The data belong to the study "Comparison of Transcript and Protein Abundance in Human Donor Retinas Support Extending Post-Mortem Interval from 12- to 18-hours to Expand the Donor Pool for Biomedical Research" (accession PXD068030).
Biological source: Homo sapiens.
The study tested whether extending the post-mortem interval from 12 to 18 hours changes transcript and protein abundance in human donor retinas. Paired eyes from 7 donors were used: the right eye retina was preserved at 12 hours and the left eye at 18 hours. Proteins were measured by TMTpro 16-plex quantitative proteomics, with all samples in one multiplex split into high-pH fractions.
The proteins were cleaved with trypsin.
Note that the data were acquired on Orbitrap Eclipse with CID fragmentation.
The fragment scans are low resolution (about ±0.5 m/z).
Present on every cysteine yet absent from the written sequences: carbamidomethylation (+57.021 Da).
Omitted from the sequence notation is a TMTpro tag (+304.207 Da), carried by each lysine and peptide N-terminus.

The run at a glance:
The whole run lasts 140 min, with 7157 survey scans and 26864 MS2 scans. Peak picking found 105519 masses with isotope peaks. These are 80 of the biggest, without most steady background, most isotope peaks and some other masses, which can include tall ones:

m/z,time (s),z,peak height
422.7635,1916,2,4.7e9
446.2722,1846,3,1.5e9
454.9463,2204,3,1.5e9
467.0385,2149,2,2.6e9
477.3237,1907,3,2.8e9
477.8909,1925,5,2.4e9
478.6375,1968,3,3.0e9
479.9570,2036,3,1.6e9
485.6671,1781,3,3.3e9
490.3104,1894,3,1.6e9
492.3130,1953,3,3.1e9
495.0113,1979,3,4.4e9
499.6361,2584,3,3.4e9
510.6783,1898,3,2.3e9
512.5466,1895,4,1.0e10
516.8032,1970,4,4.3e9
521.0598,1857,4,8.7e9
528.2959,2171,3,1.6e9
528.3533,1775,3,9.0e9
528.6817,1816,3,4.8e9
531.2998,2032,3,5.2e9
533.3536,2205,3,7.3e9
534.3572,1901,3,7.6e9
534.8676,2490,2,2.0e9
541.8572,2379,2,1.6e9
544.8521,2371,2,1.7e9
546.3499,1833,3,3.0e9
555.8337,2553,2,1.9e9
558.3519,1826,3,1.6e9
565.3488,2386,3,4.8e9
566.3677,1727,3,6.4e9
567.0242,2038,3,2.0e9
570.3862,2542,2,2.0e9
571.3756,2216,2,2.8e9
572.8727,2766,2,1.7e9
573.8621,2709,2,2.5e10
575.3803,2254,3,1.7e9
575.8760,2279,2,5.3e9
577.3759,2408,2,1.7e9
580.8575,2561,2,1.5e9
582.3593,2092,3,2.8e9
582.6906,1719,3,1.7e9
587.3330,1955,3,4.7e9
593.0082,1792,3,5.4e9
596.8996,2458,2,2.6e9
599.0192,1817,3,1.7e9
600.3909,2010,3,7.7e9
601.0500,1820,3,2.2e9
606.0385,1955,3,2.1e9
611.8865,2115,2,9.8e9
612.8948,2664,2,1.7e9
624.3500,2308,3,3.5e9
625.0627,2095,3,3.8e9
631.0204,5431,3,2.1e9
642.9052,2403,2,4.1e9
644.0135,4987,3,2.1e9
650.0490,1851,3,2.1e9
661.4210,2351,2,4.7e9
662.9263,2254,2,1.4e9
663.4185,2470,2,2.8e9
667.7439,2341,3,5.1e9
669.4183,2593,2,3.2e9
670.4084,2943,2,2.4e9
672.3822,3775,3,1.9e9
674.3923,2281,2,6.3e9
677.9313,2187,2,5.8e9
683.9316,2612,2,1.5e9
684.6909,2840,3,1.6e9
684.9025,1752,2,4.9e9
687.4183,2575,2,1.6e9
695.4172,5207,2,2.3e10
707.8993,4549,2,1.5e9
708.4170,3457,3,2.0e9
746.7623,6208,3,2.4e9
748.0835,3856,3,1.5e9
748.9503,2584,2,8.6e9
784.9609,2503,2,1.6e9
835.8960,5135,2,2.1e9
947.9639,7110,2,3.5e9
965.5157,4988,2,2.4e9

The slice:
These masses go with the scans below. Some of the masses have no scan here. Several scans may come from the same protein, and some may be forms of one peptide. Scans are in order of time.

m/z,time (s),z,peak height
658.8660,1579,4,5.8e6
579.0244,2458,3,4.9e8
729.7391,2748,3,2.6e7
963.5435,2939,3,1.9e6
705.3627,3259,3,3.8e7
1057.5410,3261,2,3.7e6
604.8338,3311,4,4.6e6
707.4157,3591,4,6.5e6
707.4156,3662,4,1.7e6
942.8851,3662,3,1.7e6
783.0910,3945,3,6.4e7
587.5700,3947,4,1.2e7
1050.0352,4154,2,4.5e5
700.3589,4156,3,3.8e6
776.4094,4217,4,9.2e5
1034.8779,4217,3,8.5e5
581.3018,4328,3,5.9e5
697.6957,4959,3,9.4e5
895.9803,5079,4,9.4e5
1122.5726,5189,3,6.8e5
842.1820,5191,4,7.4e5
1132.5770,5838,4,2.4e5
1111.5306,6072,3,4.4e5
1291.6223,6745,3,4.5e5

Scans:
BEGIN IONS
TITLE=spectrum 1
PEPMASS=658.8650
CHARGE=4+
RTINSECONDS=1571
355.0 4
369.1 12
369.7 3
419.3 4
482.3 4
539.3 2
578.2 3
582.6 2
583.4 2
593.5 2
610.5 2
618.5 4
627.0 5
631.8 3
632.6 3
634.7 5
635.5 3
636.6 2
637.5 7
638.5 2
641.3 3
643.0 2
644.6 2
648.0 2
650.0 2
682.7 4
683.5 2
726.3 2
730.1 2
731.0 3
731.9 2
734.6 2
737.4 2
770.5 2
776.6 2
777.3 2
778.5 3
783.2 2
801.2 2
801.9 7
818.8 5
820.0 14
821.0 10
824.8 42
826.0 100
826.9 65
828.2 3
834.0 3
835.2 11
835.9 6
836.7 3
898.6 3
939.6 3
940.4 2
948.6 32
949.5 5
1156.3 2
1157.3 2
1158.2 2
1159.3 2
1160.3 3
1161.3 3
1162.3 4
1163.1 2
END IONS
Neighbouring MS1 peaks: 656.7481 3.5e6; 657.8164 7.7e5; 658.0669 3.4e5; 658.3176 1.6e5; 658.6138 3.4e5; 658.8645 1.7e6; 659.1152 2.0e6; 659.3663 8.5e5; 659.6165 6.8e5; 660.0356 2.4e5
Rank 1: KPENSAESNTEETKR (99%)
Ions assigned:
824.8 b10-H2O++
948.6 y14++
820.0 b14+++
369.1 b1++
835.2 y12++
778.5 y11++
834.0 b10++
898.6 b11++

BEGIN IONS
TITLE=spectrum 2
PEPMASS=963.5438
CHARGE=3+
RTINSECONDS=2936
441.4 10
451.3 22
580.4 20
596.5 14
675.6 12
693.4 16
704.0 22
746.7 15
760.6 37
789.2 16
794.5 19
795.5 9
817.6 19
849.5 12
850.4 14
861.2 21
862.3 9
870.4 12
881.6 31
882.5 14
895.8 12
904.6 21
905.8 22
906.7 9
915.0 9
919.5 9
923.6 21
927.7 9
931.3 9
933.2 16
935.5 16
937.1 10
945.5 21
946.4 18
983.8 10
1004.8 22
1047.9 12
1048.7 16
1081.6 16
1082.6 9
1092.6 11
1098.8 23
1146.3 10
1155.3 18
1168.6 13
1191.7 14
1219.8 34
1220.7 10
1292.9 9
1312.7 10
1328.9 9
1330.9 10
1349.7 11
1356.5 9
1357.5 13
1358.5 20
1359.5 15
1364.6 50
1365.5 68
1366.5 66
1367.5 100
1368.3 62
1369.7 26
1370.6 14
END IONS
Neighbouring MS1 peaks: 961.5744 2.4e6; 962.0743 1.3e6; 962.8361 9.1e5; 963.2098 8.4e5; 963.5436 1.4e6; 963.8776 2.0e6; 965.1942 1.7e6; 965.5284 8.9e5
Rank 1: GSKPGGVGTGLGGSSGTETLEK (99%)
Ions assigned:
760.6 b11++
1219.8 b21++
881.6 b3+
1369.7 y11+
1098.8 b19++
704.0 b10++
1004.8 y19++
451.3 y1+
923.6 y5+
904.6 b15++
861.2 b14++
580.4 y2+
817.6 b13++
794.5 y4+
1155.3 b20++
933.2 b16++
1081.6 y7+
789.2 b12++
693.4 y3+
1191.7 b7+
1370.6 y11+ iso1
596.5 b7++
882.5 b3+ iso1
1168.6 y8+
675.6 b9++
849.5 y15++
1092.6 b6+
1312.7 y10+
441.4 b3++
983.8 b17++
1146.3 b20-H2O++
1082.6 y7+ iso1
927.7 y17++
795.5 y4+ iso1

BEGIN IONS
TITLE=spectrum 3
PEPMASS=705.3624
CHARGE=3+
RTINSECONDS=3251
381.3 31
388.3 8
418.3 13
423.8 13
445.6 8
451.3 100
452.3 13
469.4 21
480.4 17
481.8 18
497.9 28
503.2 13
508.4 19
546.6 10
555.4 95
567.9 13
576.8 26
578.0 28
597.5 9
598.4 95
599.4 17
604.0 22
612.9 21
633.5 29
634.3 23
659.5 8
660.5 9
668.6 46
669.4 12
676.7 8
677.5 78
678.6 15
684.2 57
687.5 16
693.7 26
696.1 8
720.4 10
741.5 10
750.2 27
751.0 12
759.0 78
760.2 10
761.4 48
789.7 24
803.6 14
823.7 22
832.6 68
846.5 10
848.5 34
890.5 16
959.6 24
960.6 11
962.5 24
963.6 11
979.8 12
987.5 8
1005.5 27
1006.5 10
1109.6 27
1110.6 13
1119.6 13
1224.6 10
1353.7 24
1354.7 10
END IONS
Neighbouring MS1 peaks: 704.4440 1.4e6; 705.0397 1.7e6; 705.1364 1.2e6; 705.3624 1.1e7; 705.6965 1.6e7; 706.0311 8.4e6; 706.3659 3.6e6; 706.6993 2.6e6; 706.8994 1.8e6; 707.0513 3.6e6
Rank 1: LTNSQNFDEYM[+15.9949]K (99%)
Ions assigned:
451.3 y1+
598.4 y2+
555.4 b7++
759.0 b10++
677.5 b9++
832.6 b11++
761.4 y3+
668.6 b9-H2O++
848.5 b5+
381.3 y3++
1005.5 y5+
1109.6 b7+
576.8 y6++
962.5 b6+
1353.7 b9+
604.0 b8-H2O++
612.9 b8++
481.8 b6++
599.4 y2+ iso1
890.5 y4+
418.3 b1+
1110.6 b7+ iso1
452.3 y1+ iso1
963.6 b6+ iso1
720.4 b4+
1224.6 b8+
1354.7 b9+ iso1
1006.5 y5+ iso1
741.5 y9++
987.5 y5-H2O+

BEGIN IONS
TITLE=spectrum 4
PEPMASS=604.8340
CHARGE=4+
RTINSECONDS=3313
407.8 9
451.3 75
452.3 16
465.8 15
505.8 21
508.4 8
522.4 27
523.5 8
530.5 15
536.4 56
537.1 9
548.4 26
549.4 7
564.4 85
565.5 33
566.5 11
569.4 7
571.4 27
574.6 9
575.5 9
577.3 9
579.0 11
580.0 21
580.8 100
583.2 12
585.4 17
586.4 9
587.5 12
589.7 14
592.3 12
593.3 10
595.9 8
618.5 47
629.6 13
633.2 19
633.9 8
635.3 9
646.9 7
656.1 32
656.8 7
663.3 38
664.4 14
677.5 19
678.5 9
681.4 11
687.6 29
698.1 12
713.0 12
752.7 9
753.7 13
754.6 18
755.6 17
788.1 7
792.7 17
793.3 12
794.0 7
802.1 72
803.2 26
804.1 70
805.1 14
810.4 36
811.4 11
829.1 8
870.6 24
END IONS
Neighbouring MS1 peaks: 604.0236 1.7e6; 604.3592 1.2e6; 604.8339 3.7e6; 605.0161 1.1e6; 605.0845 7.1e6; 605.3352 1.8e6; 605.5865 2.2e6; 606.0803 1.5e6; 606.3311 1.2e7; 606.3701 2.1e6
Rank 1: SEAAFPDHVDTQHLIK (99%)
Ions assigned:
564.4 y2+
451.3 y1+
802.1 b12++
804.1 y11++
536.4 y11+++
618.5 b14+++
663.3 b4+
810.4 b5+
565.5 y2+ iso1
656.1 b15+++
687.6 b10++
870.6 b13++
677.5 y3+
452.3 y1+ iso1
664.4 b4+ iso1
629.6 y8++ or b9++
592.3 b3+
698.1 y9++
811.4 b5+ iso1
678.5 y3+ iso1

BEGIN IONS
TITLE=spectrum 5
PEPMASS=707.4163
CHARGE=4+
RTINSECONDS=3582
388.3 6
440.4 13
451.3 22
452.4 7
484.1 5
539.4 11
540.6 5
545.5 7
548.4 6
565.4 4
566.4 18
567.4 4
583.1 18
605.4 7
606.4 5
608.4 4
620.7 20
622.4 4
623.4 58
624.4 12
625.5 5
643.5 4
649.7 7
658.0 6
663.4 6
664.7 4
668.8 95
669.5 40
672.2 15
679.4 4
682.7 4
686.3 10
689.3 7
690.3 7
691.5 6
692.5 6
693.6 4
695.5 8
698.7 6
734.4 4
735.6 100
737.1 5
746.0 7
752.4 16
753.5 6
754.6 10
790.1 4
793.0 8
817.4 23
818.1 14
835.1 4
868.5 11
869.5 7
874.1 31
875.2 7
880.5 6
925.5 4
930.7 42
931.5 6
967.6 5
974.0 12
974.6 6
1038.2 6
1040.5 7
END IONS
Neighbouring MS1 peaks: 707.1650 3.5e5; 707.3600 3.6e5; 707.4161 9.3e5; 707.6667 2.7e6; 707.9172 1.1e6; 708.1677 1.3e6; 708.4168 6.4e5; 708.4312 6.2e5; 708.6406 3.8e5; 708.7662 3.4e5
Rank 1: QVGN[+0.9840]VTKPTVIISQEGDK (65%); or Q[+0.9840]VGNVTKPTVIISQEGDK (30%)
Too few site-determining ions to place the modification firmly.
Ions assigned (best match):
668.8 b7++
623.4 y3+
930.7 b12++
874.1 b11++
817.4 b10++
451.3 y1+
566.4 y2+
752.4 y4+
624.4 y3+ iso1
974.0 b13++
686.3 b4-H2O+
452.4 y1+ iso1
746.0 y11++
1038.2 b14++
880.5 y5+
753.5 y4+ iso1
967.6 y6+
734.4 y4-H2O+
567.4 y2+ iso1

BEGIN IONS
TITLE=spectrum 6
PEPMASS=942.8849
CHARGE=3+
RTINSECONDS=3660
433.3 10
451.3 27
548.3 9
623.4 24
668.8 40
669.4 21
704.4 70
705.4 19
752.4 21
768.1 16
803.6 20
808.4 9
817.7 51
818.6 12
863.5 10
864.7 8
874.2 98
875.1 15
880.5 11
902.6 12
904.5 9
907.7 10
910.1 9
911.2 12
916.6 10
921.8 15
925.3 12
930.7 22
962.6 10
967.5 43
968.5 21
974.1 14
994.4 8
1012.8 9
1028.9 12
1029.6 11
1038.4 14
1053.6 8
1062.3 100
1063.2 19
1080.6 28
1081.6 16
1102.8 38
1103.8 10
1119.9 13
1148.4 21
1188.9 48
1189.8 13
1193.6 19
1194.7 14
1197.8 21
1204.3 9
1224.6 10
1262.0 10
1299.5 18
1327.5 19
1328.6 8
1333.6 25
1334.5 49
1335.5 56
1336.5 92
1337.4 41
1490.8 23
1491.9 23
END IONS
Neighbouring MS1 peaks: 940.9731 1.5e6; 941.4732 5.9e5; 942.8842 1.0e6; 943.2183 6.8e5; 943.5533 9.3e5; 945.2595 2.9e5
Rank 1: QVGN[+0.9840]VTKPTVIISQEGDK (95%)
Ions assigned:
1062.3 y14++
874.2 b11++
704.4 b4+
817.7 b10++
1188.9 b17++
967.5 y6+
668.8 b7++
1102.8 b15++
1080.6 y7+
451.3 y1+
623.4 y3+
1491.9 y11+ iso1
1490.8 y11+
930.7 b12++
1197.8 y17++
968.5 y6+ iso1
752.4 y4+
1148.4 y16++
705.4 b4+ iso1
1193.6 y8+
768.1 b9++
1081.6 y7+ iso1
921.8 b12-H2O++
974.1 b13++
1194.7 y8+ iso1
1038.4 b14++
1119.9 y15++
880.5 y5+
433.3 b1+
863.5 y5-NH3+
962.6 y12++
548.3 y2-H2O+
1012.8 y13++
904.5 b6+

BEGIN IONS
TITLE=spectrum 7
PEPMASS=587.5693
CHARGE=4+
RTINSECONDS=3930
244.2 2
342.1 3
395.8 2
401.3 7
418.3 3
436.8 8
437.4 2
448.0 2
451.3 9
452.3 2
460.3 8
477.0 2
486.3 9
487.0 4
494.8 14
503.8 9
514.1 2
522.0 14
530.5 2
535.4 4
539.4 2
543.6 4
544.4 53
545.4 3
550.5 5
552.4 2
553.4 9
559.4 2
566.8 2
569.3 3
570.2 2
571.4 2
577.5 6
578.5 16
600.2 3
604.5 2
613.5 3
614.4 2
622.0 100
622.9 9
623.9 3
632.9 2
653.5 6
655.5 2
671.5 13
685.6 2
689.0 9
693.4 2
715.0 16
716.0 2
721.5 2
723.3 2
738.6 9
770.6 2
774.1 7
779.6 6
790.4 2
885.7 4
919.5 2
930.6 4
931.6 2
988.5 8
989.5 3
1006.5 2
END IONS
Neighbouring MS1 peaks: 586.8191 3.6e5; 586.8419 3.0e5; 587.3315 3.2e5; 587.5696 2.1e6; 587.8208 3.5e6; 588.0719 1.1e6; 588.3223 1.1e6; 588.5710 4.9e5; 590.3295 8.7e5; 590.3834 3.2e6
Rank 1: ICPDESVAEAVANHVK (99%)
Ions assigned:
622.0 y9++
715.0 y11++
578.5 b2+
522.0 y7++
671.5 y10++
689.0 b10++
451.3 y1+
486.3 y6++
503.8 b6++
553.4 b7++
738.6 b11++
460.3 b5++
988.5 b6-H2O+
401.3 y4++
774.1 b12++
779.6 y12++
653.5 b9++
885.7 y14++
418.3 b1+
989.5 b6-H2O+ iso1
1006.5 b6+
452.3 y1+ iso1

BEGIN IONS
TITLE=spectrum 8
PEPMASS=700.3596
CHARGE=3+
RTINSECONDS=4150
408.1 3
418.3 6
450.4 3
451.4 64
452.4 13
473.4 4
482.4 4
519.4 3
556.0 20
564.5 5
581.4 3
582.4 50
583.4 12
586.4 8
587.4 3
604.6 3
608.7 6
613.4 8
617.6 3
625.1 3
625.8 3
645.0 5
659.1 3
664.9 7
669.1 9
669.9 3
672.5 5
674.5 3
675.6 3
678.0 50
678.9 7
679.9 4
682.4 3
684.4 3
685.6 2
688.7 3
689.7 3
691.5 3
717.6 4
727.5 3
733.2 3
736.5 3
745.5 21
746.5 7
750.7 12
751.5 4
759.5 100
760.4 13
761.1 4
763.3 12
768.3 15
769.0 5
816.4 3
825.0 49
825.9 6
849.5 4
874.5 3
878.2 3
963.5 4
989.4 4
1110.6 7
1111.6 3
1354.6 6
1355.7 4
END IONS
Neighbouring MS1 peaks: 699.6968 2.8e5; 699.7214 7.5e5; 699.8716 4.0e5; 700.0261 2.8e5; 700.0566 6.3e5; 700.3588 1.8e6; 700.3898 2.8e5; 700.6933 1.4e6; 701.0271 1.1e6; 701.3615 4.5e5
Compared with scan 3, the neutral mass is about 15.01 Da lighter. Recurring here: that scan's b1+, b9++ and y1+. Shifted by that mass, divided by the ion's charge: that scan's b11++ to 825.0.
Rank 1: LTN[+0.9840]SQNFDEYMK (95%)
Ions assigned:
759.5 b10++
451.4 y1+
582.4 y2+
678.0 b9++
825.0 b11++
745.5 y3+
556.0 b7++
452.4 y1+ iso1
750.7 b10-H2O++
583.4 y2+ iso1
669.1 b9-H2O++
613.4 b8++
1110.6 b7+
746.5 y3+ iso1
1354.6 b9+
418.3 b1+
963.5 b6+
1355.7 b9+ iso1
849.5 b5+
989.4 y5+
482.4 b6++
625.8 y7++
1111.6 b7+ iso1
874.5 y4+
727.5 y3-H2O+
519.4 b2+

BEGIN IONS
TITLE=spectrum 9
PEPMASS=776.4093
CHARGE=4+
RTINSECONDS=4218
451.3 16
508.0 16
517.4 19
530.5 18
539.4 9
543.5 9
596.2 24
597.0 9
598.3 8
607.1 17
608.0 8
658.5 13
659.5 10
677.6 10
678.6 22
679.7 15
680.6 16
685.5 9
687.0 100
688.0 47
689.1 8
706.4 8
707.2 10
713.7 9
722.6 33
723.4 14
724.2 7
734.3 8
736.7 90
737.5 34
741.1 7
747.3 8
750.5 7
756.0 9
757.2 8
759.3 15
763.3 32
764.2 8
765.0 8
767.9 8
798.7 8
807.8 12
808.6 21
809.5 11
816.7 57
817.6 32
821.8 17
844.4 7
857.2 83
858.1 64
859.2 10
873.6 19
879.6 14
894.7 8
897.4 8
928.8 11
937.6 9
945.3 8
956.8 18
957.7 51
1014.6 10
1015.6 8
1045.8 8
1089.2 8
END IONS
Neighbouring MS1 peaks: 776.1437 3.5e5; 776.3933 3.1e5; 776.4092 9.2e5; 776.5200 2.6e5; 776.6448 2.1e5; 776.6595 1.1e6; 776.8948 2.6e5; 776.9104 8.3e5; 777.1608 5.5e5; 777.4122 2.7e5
Rank 1: VIPATDLSEQISTAGTEASGTGNM[+15.9949]K (99%)
Ions assigned:
687.0 y11++
857.2 b14-H2O++
816.7 y14++
722.6 y12++
517.4 b2+
508.0 y7++ or b7++
451.3 y1+
658.5 y10++
1014.6 y7+ or b7+
543.5 y8++
685.5 b4+
894.7 b15++
945.3 b16++
598.3 y2+

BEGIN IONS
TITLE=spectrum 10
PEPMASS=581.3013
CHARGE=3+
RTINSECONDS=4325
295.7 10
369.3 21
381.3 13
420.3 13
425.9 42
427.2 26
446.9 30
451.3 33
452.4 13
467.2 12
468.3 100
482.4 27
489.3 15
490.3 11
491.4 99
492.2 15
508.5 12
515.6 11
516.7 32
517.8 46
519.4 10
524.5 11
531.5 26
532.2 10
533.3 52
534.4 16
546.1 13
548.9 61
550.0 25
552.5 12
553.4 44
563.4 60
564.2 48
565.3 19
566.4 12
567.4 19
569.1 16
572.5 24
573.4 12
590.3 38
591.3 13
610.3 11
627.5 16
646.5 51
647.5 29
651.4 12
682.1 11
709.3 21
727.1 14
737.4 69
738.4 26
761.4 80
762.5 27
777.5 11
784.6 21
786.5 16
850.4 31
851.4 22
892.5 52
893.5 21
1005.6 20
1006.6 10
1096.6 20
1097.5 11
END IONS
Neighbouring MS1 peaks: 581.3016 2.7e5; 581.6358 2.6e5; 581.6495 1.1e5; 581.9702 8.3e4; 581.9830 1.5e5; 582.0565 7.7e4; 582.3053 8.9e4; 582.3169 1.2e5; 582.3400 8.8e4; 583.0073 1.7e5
Rank 1: DIIN[+0.9840]MLFYHDR (99%)
Ions assigned:
491.4 y7++
761.4 b4+
737.4 y5+
548.9 y8++
533.3 b2+
892.5 b5+
646.5 b3+
425.9 y6++
590.3 y4+
850.4 y6+
446.9 b5++
647.5 b3+ iso1
762.5 b4+ iso1
738.4 y5+ iso1
427.2 y3+
784.6 b10++
369.3 y5++
893.5 b5+ iso1
1005.6 b6+
1096.6 y8+
534.4 b2+ iso1
727.1 b9++
591.3 y4+ iso1
420.3 b1+
1097.5 y8+ iso1
1006.6 b6+ iso1
295.7 y4++

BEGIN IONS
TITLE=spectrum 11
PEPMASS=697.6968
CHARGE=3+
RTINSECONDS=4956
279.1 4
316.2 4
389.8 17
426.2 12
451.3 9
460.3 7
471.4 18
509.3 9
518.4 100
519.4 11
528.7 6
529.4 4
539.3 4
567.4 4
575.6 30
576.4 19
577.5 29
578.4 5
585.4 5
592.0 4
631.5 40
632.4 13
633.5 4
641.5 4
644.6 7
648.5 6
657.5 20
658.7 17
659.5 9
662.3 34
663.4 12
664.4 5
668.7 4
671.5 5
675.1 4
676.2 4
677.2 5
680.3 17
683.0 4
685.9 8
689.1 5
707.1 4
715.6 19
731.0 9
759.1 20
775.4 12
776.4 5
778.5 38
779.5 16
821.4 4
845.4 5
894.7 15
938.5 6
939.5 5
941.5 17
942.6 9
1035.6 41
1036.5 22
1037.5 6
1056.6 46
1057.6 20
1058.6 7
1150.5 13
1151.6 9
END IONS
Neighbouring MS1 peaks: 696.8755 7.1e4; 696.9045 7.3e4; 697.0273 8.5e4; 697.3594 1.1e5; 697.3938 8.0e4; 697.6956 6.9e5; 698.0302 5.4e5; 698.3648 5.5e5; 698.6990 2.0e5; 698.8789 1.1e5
Rank 1: NVLFYDPYLSDGVER (99%)
Ions assigned:
518.4 b2+ or y9++
1056.6 b6+
1035.6 y9+
631.5 b3+
778.5 b4+
662.3 y6+
575.6 y10++ or y5+
577.5 b7++
1036.5 y9+ iso1
1057.6 b6+ iso1
657.5 y11++
759.1 b10++
715.6 b9++
471.4 b5++
389.8 b4++
941.5 b5+
779.5 b4+ iso1
894.7 b13++
1150.5 y10+
632.4 b3+ iso1
663.4 y6+ iso1
775.4 y7+
731.0 y12++
1151.6 y10+ iso1
509.3 y9-H2O++
942.6 b5+ iso1
460.3 y4+
938.5 y8+
776.4 y7+ iso1

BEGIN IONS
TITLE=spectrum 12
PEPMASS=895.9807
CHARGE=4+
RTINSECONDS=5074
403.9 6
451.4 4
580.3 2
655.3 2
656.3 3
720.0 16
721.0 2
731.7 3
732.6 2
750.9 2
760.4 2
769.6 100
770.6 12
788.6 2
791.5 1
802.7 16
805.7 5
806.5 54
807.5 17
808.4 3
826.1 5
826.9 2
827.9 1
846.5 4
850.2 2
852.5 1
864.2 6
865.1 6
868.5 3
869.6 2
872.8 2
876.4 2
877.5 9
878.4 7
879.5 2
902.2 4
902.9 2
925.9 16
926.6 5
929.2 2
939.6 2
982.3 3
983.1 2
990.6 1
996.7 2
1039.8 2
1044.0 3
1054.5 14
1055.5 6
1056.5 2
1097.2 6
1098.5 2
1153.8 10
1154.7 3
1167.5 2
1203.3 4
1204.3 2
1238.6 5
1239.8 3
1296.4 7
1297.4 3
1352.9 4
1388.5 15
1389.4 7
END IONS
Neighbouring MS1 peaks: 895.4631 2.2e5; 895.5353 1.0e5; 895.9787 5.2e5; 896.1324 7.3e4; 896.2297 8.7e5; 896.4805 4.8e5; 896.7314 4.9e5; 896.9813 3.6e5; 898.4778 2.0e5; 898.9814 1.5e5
Rank 1: KGEQCNIVPDNVDDIVADLAPEEK (99%)
Ions assigned:
769.6 b8++
806.5 y4+
807.5 y4+ iso1
720.0 b7++
1388.5 b20++
1153.8 b15++
877.5 y5+
1296.4 b18++
403.9 y4++
1097.2 b14++
1238.6 b17++
1352.9 b19++
451.4 y1+
1203.3 b16++
982.3 b12++
580.3 y2+

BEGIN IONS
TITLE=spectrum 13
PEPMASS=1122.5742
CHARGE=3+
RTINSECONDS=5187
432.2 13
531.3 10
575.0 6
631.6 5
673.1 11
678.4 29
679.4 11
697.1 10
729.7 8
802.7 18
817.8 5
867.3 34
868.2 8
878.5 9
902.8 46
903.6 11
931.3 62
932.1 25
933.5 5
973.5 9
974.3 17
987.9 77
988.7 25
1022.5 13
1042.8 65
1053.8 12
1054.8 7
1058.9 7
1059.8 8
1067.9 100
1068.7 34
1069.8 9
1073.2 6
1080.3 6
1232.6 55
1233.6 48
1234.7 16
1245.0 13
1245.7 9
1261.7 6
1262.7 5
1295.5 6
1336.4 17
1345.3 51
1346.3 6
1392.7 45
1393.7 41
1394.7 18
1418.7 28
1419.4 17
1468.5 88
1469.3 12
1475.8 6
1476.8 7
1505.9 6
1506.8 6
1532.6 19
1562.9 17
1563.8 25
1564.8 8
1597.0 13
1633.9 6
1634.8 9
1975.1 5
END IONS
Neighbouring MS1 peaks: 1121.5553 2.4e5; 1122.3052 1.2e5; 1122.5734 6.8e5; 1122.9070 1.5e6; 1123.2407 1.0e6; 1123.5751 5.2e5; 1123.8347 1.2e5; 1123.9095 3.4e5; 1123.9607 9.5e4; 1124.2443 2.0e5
Rank 1: LSHLDYDITLQEAGLCPQETVFVQER (99%)
Ions assigned:
1067.9 b16++
987.9 b15++
931.3 b14++
1232.6 y10+
1233.6 y10+ iso1
902.8 b13++
1392.7 y11+
1393.7 y11+ iso1
867.3 b12++
678.4 y5+
1418.7 b22++
802.7 b11++
1562.9 y13+
1245.0 b19++
432.2 y3+
679.4 y5+ iso1
673.1 b9-H2O++
531.3 y4+
697.1 y11++
878.5 y7+
729.7 b10-H2O++
575.0 b7++
1295.5 b20++
1475.8 b10+
1261.7 b8+
1506.8 y12+ iso1
1633.9 y14+
1505.9 y12+
1262.7 b8+ iso1
631.6 b8++
817.8 y14++

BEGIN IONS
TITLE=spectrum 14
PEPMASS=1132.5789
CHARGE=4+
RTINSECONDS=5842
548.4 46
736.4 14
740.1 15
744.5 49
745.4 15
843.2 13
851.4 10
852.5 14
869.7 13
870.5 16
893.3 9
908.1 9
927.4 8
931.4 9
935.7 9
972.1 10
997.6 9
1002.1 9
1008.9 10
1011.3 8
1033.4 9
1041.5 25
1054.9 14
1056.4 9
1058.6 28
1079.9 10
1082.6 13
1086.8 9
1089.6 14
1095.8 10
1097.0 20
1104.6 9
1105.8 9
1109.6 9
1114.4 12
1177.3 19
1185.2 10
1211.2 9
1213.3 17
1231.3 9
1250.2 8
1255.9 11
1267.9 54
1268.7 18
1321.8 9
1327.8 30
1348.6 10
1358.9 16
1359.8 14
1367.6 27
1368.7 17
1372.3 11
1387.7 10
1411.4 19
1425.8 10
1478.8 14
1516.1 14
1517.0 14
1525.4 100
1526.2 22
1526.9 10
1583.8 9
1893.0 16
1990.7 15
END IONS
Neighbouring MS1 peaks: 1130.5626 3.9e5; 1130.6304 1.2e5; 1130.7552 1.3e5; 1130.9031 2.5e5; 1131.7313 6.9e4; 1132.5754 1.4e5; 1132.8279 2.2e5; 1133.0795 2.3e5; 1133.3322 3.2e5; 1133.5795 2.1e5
Rank 1: TSGSHLVEDGLANVEESEDFLSIDSLPSSSFTQPVPK (90%)
Ions assigned:
1525.4 b26++
1267.9 b21++
744.5 y4+
548.4 y2+
1367.6 b23++
1358.9 b23-H2O++
740.1 y11++
1990.7 b35++
745.4 y4+ iso1
1478.8 y11+
736.4 b12++
843.2 b14++
1079.9 b18++
972.1 b16++
1185.2 y19++
1211.2 b20++
997.6 y16++

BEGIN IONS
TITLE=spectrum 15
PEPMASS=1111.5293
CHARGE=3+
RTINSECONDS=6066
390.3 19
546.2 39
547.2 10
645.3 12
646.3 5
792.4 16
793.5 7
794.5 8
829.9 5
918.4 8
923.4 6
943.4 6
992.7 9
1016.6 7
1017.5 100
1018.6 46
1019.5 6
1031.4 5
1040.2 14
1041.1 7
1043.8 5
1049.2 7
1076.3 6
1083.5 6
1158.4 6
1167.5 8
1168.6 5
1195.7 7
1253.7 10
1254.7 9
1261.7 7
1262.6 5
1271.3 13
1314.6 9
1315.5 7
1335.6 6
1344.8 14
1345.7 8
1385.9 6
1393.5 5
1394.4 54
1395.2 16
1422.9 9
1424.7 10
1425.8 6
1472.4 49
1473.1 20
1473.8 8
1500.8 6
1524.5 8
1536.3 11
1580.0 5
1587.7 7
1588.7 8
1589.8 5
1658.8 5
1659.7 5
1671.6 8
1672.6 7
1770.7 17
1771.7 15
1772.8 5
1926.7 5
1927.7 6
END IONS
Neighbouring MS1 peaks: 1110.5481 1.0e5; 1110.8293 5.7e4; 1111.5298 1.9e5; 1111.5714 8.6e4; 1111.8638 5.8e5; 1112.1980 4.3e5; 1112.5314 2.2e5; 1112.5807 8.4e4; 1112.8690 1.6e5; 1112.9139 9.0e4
Rank 1: AVAGEADVPFYYASGSEFDEMFVGVGASR (99%)
Ions assigned:
1017.5 b8+
1394.4 y26++ or b23++
1472.4 b25++
1018.6 b8+ iso1
546.2 y6+
390.3 y4+
792.4 y8+
1344.8 b22++
1271.3 b21++
645.3 y7+
1536.3 b27++
547.2 y6+ iso1
1424.7 b11+
1314.6 y12+
1422.9 b24++
1167.5 y11+
918.4 b7+
793.5 y8+ iso1
1315.5 y12+ iso1
1261.7 b10+
1500.8 b26++
923.4 y9+
1425.8 b11+ iso1
1335.6 b22-H2O++
1083.5 b18++
1158.4 y21++
1580.0 b28++
1168.6 y11+ iso1
1262.6 b10+ iso1
1659.7 b13+ iso1
646.3 y7+ iso1
1658.8 b13+

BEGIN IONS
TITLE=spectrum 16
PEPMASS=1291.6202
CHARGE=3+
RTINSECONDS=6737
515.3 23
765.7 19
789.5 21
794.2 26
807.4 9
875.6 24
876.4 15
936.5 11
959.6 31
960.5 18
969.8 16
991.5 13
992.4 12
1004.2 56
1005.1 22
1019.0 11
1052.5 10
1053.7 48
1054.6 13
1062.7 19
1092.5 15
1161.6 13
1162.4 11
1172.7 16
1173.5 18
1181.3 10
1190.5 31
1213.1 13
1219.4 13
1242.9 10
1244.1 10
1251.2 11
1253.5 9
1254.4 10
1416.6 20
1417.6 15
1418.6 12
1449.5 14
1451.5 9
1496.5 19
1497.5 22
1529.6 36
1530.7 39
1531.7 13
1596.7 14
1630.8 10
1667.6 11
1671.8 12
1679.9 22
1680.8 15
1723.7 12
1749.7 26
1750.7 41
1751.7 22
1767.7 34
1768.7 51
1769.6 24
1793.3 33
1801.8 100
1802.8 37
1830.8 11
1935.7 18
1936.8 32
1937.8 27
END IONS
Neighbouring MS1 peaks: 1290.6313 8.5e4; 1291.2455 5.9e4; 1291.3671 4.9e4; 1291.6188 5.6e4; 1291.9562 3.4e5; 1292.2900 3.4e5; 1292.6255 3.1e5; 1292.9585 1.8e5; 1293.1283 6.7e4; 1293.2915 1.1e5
Rank 1: TAQAIFDDSYLGYSVAVGDFN[+0.9840]GDGIDDFVSGVPR (80%); or anything else (20%)
Ions assigned:
1801.8 b32++
1004.2 b16++
1053.7 b17++
1750.7 y17-NH3+
1530.7 b11+ iso1
1529.6 b11+
1767.7 y17+
1749.7 b13+ or y17-H2O+
515.3 y5+
1751.7 y17-NH3+ iso1
1679.9 b29++
789.5 b5+
1416.6 b10+
1062.7 y21++
1935.7 b15+
969.8 y19++
1172.7 y23++
1417.6 b10+ iso1
876.4 y8+
1213.1 b20++
1161.6 y11+
991.5 y9+
1723.7 b30++
936.5 b6+
1019.0 y20++
1162.4 y11+ iso1
1253.5 b9+

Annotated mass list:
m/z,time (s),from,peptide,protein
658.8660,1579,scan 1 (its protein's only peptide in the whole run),KPENSAESNTEETKR,SAAL1 (rests on one peptide)
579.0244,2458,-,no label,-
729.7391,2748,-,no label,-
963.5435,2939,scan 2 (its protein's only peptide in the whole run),GSKPGGVGTGLGGSSGTETLEK,OTUD7B (rests on one peptide)
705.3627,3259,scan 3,LTNSQNFDEYM[+15.9949]K,FABP7
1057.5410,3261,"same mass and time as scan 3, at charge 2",LTNSQNFDEYM[+15.9949]K,FABP7
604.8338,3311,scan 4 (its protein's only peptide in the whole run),SEAAFPDHVDTQHLIK,TTC8 (rests on one peptide)
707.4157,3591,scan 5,QVGN[+0.9840]VTKPTVIISQEGDK (site uncertain),FABP7
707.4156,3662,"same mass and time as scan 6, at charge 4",QVGN[+0.9840]VTKPTVIISQEGDK,FABP7
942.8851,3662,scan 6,QVGN[+0.9840]VTKPTVIISQEGDK,FABP7
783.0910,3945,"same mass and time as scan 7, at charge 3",ICPDESVAEAVANHVK,IMPG2
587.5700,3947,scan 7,ICPDESVAEAVANHVK,IMPG2
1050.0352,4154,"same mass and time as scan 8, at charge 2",LTN[+0.9840]SQNFDEYMK,FABP7
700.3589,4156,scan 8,LTN[+0.9840]SQNFDEYMK,FABP7
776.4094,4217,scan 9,VIPATDLSEQISTAGTEASGTGNM[+15.9949]K,PYGL
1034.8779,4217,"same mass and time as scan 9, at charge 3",VIPATDLSEQISTAGTEASGTGNM[+15.9949]K,PYGL
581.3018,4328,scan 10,DIIN[+0.9840]MLFYHDR,PYGL
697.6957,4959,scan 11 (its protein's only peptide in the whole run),NVLFYDPYLSDGVER,CTBP1 (rests on one peptide)
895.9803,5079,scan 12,KGEQCNIVPDNVDDIVADLAPEEK,SPON1
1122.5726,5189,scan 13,LSHLDYDITLQEAGLCPQETVFVQER,UBXN7
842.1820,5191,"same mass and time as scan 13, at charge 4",LSHLDYDITLQEAGLCPQETVFVQER,UBXN7
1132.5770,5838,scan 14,TSGSHLVEDGLANVEESEDFLSIDSLPSSSFTQPVPK,IMPG2
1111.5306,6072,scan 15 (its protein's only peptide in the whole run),AVAGEADVPFYYASGSEFDEMFVGVGASR,YME1L1 (rests on one peptide)
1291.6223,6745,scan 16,TAQAIFDDSYLGYSVAVGDFN[+0.9840]GDGIDDFVSGVPR (uncertain),"ITGAV, if the peptide is right"

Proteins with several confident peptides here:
- Scans 3, 5, 6 and 8: 2 peptides of Fatty acid-binding protein, brain (FABP7, O15540). These scans cover residues 11-22 and 32-49 of its 132 residues.
- Scans 7 and 14: 2 peptides of Interphotoreceptor matrix proteoglycan 2 (IMPG2, Q9BZV3). These scans cover residues 91-106 and 506-542 of its 1241 residues.
- Scans 9 and 10: 2 peptides of Glycogen phosphorylase, liver form (PYGL, P06737). These scans cover residues 657-681 and 761-771 of its 847 residues.